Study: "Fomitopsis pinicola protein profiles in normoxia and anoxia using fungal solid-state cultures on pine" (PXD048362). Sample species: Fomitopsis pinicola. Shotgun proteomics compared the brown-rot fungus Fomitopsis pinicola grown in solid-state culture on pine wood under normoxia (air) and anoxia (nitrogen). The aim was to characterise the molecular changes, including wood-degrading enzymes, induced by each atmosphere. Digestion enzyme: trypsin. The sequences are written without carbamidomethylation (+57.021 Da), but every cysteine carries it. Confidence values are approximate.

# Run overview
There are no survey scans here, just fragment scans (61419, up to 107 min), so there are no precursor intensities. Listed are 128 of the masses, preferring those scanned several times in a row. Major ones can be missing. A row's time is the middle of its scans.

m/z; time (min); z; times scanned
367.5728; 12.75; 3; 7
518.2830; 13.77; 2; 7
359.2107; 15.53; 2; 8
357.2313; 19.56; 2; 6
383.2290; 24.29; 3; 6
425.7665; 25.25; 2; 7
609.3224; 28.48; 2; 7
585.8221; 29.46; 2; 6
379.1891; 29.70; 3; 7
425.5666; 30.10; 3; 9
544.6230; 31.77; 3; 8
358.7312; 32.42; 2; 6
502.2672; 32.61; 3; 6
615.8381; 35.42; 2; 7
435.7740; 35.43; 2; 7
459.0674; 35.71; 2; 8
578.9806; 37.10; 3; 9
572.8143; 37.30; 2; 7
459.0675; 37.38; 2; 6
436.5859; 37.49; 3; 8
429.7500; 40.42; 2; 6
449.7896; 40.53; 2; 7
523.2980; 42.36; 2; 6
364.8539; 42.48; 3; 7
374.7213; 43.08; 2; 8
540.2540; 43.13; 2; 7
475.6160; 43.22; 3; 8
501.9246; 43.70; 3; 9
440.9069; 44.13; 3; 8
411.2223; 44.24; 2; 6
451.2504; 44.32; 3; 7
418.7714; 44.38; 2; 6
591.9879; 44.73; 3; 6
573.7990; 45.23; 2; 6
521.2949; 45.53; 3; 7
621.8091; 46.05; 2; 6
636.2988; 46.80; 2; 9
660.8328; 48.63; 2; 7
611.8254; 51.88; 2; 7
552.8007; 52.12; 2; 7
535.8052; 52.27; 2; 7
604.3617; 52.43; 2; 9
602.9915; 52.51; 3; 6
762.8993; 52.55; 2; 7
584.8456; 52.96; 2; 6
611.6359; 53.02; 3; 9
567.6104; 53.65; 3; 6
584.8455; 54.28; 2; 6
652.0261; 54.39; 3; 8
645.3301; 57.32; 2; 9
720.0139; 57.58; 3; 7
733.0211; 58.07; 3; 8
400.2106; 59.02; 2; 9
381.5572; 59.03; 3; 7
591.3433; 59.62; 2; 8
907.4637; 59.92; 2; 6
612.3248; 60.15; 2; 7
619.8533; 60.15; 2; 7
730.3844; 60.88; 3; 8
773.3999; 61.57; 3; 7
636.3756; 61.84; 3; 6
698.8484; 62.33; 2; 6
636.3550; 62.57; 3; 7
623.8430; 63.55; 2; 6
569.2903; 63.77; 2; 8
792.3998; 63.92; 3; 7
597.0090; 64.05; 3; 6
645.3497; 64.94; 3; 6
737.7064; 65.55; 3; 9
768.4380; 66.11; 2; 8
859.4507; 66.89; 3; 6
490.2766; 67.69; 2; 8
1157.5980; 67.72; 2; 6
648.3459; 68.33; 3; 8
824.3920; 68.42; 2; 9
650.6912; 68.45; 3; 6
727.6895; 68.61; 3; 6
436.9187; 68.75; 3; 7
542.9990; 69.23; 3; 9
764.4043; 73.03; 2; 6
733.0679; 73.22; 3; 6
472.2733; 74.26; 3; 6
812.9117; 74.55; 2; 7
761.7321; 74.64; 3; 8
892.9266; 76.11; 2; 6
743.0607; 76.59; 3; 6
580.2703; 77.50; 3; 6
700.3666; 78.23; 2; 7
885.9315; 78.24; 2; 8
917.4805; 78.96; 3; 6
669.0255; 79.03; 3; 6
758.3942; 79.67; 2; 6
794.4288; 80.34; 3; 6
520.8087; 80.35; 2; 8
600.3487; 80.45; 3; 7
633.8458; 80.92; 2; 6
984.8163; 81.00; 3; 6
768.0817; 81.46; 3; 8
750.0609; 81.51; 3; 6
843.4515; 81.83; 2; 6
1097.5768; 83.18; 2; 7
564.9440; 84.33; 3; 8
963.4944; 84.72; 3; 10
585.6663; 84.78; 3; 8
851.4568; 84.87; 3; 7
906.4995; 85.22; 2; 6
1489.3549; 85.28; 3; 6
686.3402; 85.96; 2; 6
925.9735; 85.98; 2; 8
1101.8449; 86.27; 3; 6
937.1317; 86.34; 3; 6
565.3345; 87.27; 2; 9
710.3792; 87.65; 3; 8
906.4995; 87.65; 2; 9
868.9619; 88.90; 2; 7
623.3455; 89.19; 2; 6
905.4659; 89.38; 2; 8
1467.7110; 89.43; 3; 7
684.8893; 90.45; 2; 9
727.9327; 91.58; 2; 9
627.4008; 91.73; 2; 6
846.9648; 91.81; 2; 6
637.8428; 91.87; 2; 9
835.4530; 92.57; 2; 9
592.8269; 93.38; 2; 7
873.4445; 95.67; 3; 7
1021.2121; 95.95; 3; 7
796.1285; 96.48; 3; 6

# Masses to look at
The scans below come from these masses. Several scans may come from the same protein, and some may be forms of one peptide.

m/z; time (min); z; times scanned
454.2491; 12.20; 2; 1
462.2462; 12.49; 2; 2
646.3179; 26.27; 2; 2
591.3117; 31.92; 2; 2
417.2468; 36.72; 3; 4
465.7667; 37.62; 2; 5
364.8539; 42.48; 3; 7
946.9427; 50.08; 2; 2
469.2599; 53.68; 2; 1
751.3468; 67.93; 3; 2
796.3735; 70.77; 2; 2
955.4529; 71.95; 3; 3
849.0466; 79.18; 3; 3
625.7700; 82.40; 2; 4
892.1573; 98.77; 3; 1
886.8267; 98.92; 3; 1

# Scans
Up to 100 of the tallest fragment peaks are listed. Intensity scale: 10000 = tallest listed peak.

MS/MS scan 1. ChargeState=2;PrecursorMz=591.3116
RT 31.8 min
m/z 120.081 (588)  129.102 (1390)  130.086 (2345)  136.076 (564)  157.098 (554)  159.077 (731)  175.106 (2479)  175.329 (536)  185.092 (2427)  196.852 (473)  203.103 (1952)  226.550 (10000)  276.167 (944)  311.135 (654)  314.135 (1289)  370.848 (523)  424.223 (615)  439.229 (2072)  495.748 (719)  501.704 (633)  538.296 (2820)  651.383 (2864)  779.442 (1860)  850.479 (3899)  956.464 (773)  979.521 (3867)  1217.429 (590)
Peptide call: TTEAQLVYTR - almost certain
Fragment assignments:
ion	m/z
imm. Y	136.076
a2	175.106
b2-H2O	185.092
b2	203.103
y2	276.167
b3-H2O	314.135
y3	439.229
y4	538.296
y5	651.383
y6	779.442
y7	850.479
y8	979.521

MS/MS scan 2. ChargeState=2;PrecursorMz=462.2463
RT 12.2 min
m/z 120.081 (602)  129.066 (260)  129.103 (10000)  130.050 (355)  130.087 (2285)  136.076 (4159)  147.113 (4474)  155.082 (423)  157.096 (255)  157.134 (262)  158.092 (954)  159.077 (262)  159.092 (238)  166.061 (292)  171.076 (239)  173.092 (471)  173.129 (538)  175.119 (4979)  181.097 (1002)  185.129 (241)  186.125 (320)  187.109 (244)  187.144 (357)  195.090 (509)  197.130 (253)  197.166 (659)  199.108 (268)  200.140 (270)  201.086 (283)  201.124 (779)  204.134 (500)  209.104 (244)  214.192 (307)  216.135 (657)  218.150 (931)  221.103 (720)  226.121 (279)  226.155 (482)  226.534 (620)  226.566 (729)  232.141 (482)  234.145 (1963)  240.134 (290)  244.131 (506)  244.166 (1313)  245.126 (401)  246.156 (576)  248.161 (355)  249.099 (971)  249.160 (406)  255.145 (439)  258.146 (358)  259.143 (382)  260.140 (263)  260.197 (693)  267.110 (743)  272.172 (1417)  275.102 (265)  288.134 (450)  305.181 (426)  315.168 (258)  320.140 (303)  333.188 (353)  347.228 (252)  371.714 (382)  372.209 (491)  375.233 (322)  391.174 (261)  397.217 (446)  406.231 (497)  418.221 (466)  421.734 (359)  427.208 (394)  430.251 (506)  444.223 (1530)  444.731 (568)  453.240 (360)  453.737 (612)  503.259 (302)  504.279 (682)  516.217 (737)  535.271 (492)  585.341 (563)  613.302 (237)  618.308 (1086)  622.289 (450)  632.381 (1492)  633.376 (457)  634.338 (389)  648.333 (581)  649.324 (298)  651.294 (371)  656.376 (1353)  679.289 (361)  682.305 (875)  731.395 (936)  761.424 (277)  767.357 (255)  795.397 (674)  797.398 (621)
Peptide call: KIM[Oxidation]ETASK - almost certain
Fragment assignments:
ion	m/z
y1-H2O	129.103
y1-NH3	130.087
y1	147.113
a2	214.192
y2-H2O	216.135
y2	234.145
y3	305.181
y4	406.231
p-CH4SO++	430.251
p-H2O++	453.240
p-NH3++	453.737
y5	535.271
y6-CH4SO	618.308
y6	682.305
y7-CH4SO	731.395
y7	795.397

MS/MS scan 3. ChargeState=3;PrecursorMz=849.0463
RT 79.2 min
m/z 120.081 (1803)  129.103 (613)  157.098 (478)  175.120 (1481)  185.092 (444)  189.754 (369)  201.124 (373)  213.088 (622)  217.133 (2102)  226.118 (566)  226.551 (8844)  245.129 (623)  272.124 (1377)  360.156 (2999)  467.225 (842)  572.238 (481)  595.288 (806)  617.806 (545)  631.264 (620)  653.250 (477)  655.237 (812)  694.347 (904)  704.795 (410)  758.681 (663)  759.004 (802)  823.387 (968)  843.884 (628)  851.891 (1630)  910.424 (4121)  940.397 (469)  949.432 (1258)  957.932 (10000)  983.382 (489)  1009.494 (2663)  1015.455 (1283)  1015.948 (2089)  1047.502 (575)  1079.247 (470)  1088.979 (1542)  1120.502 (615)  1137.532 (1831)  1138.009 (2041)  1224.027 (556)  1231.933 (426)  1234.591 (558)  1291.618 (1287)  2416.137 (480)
Peptide call: VGDPFDPDNFQGPQVSEVQYER with a sodium ion in place of a proton (+21.982 Da); the site is not settled - highly likely
Fragment assignments:
ion	m/z
imm. F	120.081
a2	129.103
b2	157.098
y1	175.120
DP-CO internal	185.092
DP internal	213.088
PF-CO internal	217.133
PQ internal	226.118
PF internal	245.129
b3	272.124
DPF internal	360.156
y3	467.225
y4	595.288
y10++	617.806
b6	631.264
y5	694.347
y6	823.387
y7	910.424
y16-NH3++	949.432
y16++	957.932
y8	1009.494
y17++	1015.455
y17++ isotope	1015.948
y18++	1088.979
y9	1137.532
y10	1234.591
y11	1291.618

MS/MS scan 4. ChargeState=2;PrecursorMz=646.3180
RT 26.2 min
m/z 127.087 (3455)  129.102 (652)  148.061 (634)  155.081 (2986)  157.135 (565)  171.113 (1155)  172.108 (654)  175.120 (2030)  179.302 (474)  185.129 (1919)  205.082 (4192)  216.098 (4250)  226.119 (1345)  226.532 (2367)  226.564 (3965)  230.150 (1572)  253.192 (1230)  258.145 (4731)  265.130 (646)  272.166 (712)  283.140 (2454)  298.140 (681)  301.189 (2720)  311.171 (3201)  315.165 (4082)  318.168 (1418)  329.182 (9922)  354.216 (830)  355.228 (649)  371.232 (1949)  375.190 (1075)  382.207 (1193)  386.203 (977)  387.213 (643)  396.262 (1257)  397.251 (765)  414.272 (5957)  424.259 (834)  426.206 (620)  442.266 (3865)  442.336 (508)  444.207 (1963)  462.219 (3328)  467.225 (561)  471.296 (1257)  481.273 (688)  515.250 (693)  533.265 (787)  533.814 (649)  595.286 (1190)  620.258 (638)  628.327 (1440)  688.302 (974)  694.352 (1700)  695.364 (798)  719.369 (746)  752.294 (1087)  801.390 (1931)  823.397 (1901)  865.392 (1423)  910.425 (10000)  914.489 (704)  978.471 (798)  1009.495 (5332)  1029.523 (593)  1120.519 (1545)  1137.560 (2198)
Compared with scan 3, this peptide measures about 1253.50 Da lighter. Shared peaks include that scan's y1, y3, y4, y5, y6, y7 and y8.
Peptide call: GPQVSEVQYER - almost certain
Fragment assignments:
ion	m/z
a2	127.087
b2	155.081
y1	175.120
b3-H2O	265.130
b3	283.140
QVS internal	315.165
a4	354.216
b4	382.207
QVSE internal	444.207
y3	467.225
y4	595.286
y5	694.352
y6	823.397
y7	910.425
y8	1009.495
y9-NH3	1120.519
y9	1137.560

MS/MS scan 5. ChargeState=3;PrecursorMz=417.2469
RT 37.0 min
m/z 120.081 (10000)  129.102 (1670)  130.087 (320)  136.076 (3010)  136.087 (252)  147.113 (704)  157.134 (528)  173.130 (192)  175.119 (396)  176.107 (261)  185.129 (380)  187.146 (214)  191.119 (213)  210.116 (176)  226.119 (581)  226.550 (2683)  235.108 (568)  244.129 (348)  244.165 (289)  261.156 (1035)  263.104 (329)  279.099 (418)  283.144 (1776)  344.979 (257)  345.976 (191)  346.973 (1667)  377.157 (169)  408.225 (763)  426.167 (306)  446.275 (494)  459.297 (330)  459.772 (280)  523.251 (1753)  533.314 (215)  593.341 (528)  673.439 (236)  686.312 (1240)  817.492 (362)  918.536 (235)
Peptide call: IAFTGSTLVGRK - almost certain
Fragment assignments:
ion	m/z
imm. F	120.081
y1-H2O	129.102
y1-NH3	130.087
y1	147.113
a2	157.134
b2	185.129
y4	459.297
y9++	459.772
y10++	533.314
y6	673.439
y8	817.492
y9	918.536

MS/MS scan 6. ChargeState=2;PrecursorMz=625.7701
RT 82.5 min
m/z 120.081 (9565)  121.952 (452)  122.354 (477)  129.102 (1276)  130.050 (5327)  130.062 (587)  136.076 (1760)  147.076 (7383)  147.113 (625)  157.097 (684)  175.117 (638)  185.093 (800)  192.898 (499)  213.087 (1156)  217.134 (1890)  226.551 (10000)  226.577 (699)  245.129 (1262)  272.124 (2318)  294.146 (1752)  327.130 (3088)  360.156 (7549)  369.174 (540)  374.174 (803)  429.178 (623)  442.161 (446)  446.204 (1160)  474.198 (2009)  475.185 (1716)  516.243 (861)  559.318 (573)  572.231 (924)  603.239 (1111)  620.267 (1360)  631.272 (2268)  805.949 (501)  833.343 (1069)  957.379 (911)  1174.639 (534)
Relative to scan 3, this peptide measures about 1294.59 Da lighter. Recurring here: scan 3's b2, b3 and b6.
Peptide call: VGDPFDPDNFQ - almost certain
Fragment assignments:
ion	m/z
imm. F	120.081
a2	129.102
y1-NH3	130.050
y1	147.076
b2	157.097
DP-CO internal	185.093
DP internal	213.087
PF-CO internal	217.134
PF internal	245.129
b3	272.124
y2	294.146
PDN internal	327.130
DPF internal	360.156
b4	369.174
PDNF internal	474.198
DPFD internal	475.185
b5	516.243
PFDPD internal	572.231
y5-NH3	603.239
y5	620.267
b6	631.272

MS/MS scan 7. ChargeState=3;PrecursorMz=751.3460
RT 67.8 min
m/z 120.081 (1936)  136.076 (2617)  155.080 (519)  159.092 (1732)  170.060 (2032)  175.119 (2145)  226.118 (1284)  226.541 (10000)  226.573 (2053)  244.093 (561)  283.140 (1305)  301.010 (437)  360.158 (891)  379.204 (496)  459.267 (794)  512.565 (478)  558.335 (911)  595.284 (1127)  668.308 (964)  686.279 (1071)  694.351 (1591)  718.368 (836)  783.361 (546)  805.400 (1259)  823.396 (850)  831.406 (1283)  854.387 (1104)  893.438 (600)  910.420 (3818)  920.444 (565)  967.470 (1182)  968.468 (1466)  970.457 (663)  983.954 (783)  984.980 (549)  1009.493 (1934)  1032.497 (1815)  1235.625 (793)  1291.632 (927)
Against scan 4, this peptide measures about 960.39 Da heavier. The peaks in common include scan 4's y1, y4, y5, y6, y7 and y8.
Peptide call: PFDPDNFQGPQVSEVQYER - almost certain
Fragment assignments:
ion	m/z
imm. F	120.081
imm. Y	136.076
y1	175.119
QGP internal	283.140
b3	360.158
y4	595.284
b6	686.279
y5	694.351
y6	823.396
y7	910.420
y8	1009.493
y11	1291.632

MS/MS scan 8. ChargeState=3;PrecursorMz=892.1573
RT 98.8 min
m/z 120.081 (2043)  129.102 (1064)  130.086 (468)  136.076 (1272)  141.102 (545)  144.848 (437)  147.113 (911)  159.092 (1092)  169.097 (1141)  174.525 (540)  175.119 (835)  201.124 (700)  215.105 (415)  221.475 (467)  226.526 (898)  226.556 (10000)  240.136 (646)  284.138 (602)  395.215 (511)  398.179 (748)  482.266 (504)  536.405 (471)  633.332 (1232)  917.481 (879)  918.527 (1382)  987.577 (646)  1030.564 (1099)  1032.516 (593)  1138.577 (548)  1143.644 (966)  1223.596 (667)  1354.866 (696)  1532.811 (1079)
Peptide call: HEPIGVVGQIIPWNFPILM[Oxidation]LAWK - highly likely
Fragment assignments:
ion	m/z
imm. F	120.081
y1-H2O	129.102
y1-NH3	130.086
y1	147.113
imm. W	159.092
b8++	395.215
PWN internal	398.179
b6	633.332
b9	917.481
y8	987.577
b10	1030.564
b11	1143.644

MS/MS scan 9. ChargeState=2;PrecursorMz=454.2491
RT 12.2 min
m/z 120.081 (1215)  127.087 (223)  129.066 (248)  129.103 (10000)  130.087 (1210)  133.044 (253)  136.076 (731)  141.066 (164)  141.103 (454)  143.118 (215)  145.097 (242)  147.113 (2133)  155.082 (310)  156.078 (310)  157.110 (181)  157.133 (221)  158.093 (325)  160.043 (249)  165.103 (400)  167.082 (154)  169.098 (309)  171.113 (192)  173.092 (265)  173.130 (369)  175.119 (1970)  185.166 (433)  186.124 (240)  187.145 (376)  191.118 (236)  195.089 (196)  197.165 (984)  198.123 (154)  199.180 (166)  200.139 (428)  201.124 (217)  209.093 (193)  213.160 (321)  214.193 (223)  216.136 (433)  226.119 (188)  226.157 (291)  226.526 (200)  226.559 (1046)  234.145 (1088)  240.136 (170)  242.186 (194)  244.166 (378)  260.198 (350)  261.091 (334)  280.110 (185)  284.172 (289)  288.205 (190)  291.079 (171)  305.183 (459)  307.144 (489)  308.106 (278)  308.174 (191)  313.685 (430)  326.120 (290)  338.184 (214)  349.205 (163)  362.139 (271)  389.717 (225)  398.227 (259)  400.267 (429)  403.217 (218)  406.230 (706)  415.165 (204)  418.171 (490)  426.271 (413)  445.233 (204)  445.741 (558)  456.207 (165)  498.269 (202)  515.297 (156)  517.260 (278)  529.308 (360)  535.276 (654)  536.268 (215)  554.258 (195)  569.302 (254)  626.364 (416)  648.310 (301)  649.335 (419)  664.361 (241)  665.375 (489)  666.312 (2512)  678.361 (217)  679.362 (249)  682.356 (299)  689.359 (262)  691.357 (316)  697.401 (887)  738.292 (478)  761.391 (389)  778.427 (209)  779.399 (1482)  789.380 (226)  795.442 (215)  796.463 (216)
Against scan 2, this peptide measures about 15.99 Da lighter. Shared peaks include scan 2's y1, y2, y3, y4 and y5. Moved by the same mass: scan 2's y6 to 666.312, y7 to 779.399.
Peptide call: KIMETASK - almost certain
Fragment assignments:
ion	m/z
y1-H2O	129.103
y1-NH3	130.087
y1	147.113
a2	214.193
y2-H2O	216.136
y2	234.145
b2	242.186
y3	305.183
MET internal	362.139
y4	406.230
p-NH3++	445.741
y5-H2O	517.260
y5	535.276
y6-H2O	648.310
y6	666.312
b7	761.391
y7	779.399

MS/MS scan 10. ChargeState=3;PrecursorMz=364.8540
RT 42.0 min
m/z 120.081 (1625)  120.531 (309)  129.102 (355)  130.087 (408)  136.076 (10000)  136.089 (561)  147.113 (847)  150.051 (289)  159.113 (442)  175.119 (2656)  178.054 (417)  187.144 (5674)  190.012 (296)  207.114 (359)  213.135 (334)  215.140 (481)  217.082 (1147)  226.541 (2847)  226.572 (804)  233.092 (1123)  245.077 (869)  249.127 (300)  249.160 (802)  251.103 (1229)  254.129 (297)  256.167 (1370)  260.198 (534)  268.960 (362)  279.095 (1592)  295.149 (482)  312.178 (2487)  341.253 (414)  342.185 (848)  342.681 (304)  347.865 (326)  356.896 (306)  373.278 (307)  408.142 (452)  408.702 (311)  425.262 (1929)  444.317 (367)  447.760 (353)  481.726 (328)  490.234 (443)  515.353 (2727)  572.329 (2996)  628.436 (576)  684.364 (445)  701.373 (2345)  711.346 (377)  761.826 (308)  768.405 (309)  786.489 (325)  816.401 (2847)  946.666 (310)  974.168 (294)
Peptide call: IYDEFLHR - almost certain
Fragment assignments:
ion	m/z
imm. F	120.081
imm. Y	136.076
y1	175.119
y3++	213.135
DE-CO internal	217.082
DE internal	245.077
a2	249.160
YD-CO internal	251.103
YD internal	279.095
y2-NH3	295.149
y2	312.178
y5-H2O++	342.185
y5-NH3++	342.681
YDE internal	408.142
y6++	408.702
y3	425.262
y7-NH3++	481.726
y7++	490.234
y4	572.329
y5	701.373
y6	816.401

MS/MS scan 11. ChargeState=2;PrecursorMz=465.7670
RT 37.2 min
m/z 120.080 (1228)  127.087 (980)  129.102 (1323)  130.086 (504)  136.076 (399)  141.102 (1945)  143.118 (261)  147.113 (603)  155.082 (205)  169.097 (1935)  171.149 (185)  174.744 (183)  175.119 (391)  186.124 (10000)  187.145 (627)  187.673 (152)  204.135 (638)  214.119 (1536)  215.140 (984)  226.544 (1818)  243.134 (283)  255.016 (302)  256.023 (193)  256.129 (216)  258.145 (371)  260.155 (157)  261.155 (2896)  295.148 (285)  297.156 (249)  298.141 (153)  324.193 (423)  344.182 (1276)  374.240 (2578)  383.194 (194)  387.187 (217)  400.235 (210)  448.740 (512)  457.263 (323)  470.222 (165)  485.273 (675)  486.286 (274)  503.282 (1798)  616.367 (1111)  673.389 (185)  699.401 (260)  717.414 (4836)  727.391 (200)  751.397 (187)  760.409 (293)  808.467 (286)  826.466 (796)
Peptide call: NVTLELGGK - almost certain
Fragment assignments:
ion	m/z
y1-H2O	129.102
y1-NH3	130.086
y1	147.113
a2	186.124
TL-CO internal	187.145
y2	204.135
b2	214.119
TL internal	215.140
LE internal	243.134
y3	261.155
b3-H2O	297.156
b3-NH3	298.141
TLE internal	344.182
y4	374.240
y8-NH3++	400.235
TLEL internal	457.263
y5-H2O	485.273
y5	503.282
y6	616.367
y7-H2O	699.401
y7	717.414
b7	727.391

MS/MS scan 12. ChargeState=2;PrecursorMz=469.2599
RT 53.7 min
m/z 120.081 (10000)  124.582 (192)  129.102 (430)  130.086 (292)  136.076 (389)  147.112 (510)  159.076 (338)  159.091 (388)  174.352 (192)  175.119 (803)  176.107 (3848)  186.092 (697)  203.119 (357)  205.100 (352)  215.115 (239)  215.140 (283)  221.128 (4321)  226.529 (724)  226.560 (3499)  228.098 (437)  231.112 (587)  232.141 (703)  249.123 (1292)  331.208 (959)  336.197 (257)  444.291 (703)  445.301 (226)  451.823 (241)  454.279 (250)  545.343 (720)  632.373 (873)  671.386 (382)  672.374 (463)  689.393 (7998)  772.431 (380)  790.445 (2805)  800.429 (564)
Peptide call: FTGSTLVGR - almost certain
Fragment assignments:
ion	m/z
imm. F	120.081
TG internal	159.076
y1	175.119
y2-NH3	215.115
TL internal	215.140
a2	221.128
b2-H2O	231.112
y2	232.141
b2	249.123
y3	331.208
y7-H2O++	336.197
y4	444.291
y5	545.343
y6	632.373
y7-H2O	671.386
y7-NH3	672.374
y7	689.393
y8-H2O	772.431
y8	790.445

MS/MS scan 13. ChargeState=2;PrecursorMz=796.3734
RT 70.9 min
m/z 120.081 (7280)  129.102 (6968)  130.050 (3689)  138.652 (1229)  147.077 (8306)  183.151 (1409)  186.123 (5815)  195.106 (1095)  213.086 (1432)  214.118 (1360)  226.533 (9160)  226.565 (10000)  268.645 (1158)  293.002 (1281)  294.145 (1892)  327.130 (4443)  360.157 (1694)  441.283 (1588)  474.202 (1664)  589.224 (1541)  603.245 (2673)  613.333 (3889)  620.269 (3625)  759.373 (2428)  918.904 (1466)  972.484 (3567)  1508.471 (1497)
Compared with scan 6, the neutral mass is about 341.21 Da heavier. Shared peaks include scan 6's y1, y2 and y5. Moved by the same mass: that scan's b3 to 613.333 (b6 here), b6 to 972.484 (b9 here).
Peptide call: NVKVGDPFDPDNFQ - highly likely
Fragment assignments:
ion	m/z
imm. F	120.081
y1-NH3	130.050
y1	147.077
a2	186.123
DP internal	213.086
b2	214.118
y2	294.145
PDN internal	327.130
DPF internal	360.157
b4	441.283
PDNF internal	474.202
y5-NH3	603.245
b6	613.333
y5	620.269
b9	972.484

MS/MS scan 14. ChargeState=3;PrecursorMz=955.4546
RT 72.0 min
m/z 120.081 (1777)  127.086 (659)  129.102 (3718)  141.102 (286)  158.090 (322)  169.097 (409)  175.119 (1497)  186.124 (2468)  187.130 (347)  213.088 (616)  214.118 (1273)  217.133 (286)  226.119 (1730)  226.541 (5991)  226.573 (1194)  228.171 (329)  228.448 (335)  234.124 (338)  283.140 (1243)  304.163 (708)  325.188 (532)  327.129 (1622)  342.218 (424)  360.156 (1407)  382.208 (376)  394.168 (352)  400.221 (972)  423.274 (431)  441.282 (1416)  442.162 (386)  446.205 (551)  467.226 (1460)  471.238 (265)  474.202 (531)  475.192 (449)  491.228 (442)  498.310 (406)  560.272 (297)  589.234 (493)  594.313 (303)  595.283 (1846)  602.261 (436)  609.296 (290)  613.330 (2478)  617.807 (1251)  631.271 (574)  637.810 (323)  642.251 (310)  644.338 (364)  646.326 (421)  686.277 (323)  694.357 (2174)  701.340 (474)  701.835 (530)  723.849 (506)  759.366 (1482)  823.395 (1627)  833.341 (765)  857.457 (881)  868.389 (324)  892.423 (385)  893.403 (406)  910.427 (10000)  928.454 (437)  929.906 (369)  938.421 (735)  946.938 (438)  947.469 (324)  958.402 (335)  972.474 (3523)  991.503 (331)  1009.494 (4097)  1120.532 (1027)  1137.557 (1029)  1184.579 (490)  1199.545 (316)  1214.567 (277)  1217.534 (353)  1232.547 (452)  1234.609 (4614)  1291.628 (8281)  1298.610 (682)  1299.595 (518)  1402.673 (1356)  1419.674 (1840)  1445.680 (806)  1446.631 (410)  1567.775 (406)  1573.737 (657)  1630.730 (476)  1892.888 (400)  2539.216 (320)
Relative to scan 7, the neutral mass is about 612.33 Da heavier. Shared peaks include scan 7's y1, y4, y5, y6, y7, y8 and y11. Shifted by that mass: that scan's b3 to 972.474 (b9 here), b6 to 1298.610 (b12 here).
Peptide call: NVKVGDPFDPDNFQGPQVSEVQYER - almost certain
Fragment assignments:
ion	m/z
imm. F	120.081
y1-NH3	158.090
y1	175.119
a2	186.124
DP internal	213.088
b2	214.118
PQ internal	226.119
VK internal	228.171
QGP internal	283.140
y2	304.163
b3-NH3	325.188
PDN internal	327.129
b3	342.218
DPF internal	360.156
GPQV internal	382.208
KVGD internal	400.221
b4-H2O	423.274
b4	441.282
y3	467.226
PDNF internal	474.202
b5	498.310
y9-H2O++	560.272
y4	595.283
PDNFQ internal	602.261
y10-NH3++	609.296
b6	613.330
y10++	617.807
y11-NH3++	637.810
y11++	646.326
PFDPDN internal	686.277
y5	694.357
y12-H2O++	701.340
y12-NH3++	701.835
y6	823.395
b8	857.457
y7-H2O	892.423
y7-NH3	893.403
y7	910.427
y16-NH3++	938.421
y16++	946.938
b9	972.474
y8-H2O	991.503
y8	1009.494
y9-NH3	1120.532
y9	1137.557
b11	1184.579
b22++	1199.545
y10	1234.609
y11	1291.628
b12	1298.610
y12-NH3	1402.673
y12	1419.674
b13	1445.680
b14	1573.737
b15	1630.730
y16	1892.888

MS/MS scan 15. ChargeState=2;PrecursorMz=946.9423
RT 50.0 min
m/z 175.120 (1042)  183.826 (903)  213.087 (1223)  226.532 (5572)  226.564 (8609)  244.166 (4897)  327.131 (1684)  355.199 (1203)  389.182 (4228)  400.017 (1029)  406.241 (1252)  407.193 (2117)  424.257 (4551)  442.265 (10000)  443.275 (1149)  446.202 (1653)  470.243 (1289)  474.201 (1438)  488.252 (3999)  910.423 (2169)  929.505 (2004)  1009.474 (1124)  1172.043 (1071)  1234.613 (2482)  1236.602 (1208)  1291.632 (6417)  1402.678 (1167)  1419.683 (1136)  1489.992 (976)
Compared with scan 7, the neutral mass is about 359.15 Da lighter. Shared peaks include scan 7's y1, y7 and y11. Shifted by that mass: that scan's b6 to 327.131 (b3 here).
Peptide call: PDNFQGPQVSEVQYER - highly likely
Fragment assignments:
ion	m/z
y1	175.120
b2	213.087
b3	327.131
a4	446.202
b4	474.201
y7	910.423
y10	1234.613
y11	1291.632
y12-NH3	1402.678
y12	1419.683

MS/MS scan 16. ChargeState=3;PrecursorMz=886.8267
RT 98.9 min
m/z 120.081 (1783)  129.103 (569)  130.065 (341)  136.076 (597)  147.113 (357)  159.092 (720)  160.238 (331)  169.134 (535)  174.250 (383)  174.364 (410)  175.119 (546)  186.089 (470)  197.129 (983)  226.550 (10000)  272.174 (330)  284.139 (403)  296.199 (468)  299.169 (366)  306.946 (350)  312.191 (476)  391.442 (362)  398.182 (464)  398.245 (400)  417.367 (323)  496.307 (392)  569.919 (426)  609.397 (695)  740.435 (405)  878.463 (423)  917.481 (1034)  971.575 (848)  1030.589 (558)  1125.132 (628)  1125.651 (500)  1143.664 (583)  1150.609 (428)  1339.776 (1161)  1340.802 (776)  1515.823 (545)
Compared with scan 8, the neutral mass is about 15.99 Da lighter. Recurring here: scan 8's b9, b11 and y1. Shifted by that mass: that scan's y8 to 971.575.
Peptide call: HEPIGVVGQIIPWNFPILMLAWK - about even
Fragment assignments:
ion	m/z
imm. F	120.081
y1-H2O	129.103
y1	147.113
imm. W	159.092
PWN internal	398.182
b9	917.481
y8	971.575
b10	1030.589
b11-H2O	1125.651
b11	1143.664
y12	1515.823

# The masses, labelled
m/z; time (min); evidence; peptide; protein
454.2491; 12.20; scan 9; KIMETASK; Aldehyde dehydrogenase domain-containing protein (S8DX43)
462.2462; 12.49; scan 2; KIM[Oxidation]ETASK; Aldehyde dehydrogenase domain-containing protein (S8DX43)
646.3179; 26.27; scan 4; GPQVSEVQYER; Aldehyde dehydrogenase domain-containing protein (S8DX43)
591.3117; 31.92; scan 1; TTEAQLVYTR; Aldehyde dehydrogenase domain-containing protein (S8DX43)
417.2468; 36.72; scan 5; IAFTGSTLVGRK; Aldehyde dehydrogenase domain-containing protein (S8DX43)
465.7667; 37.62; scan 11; NVTLELGGK; Aldehyde dehydrogenase domain-containing protein (S8DX43)
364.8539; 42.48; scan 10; IYDEFLHR; Aldehyde dehydrogenase domain-containing protein (S8DX43)
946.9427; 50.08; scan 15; PDNFQGPQVSEVQYER; Aldehyde dehydrogenase domain-containing protein (S8DX43)
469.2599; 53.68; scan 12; FTGSTLVGR; Aldehyde dehydrogenase domain-containing protein (S8DX43)
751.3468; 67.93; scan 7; PFDPDNFQGPQVSEVQYER; Aldehyde dehydrogenase domain-containing protein (S8DX43)
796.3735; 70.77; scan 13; NVKVGDPFDPDNFQ; Aldehyde dehydrogenase domain-containing protein (S8DX43)
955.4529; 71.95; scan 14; NVKVGDPFDPDNFQGPQVSEVQYER; Aldehyde dehydrogenase domain-containing protein (S8DX43)
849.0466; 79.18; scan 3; VGDPFDPDNFQGPQVSEVQYER and a sodium ion in place of a proton (+21.982 Da), position not fixed by the fragments; Aldehyde dehydrogenase domain-containing protein (S8DX43)
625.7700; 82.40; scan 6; VGDPFDPDNFQ; Aldehyde dehydrogenase domain-containing protein (S8DX43)
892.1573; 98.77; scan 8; HEPIGVVGQIIPWNFPILM[Oxidation]LAWK; Aldehyde dehydrogenase domain-containing protein (S8DX43)
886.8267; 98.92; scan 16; HEPIGVVGQIIPWNFPILMLAWK (uncertain); Aldehyde dehydrogenase domain-containing protein (S8DX43), if the peptide is right

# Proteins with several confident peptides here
- Scans 1, 2, 3, 4, 5, 6, 7, 8, 9, 10, 11, 12, 13, 14 and 15: 14 peptides of Aldehyde dehydrogenase domain-containing protein (FOMPIDRAFT_1131909, S8DX43, Fomitopsis schrenkii). These scans cover residues 145-177, 240-258, 263-271, 313-320 and 327-351 of its 498 residues. Scan 16 may belong here too.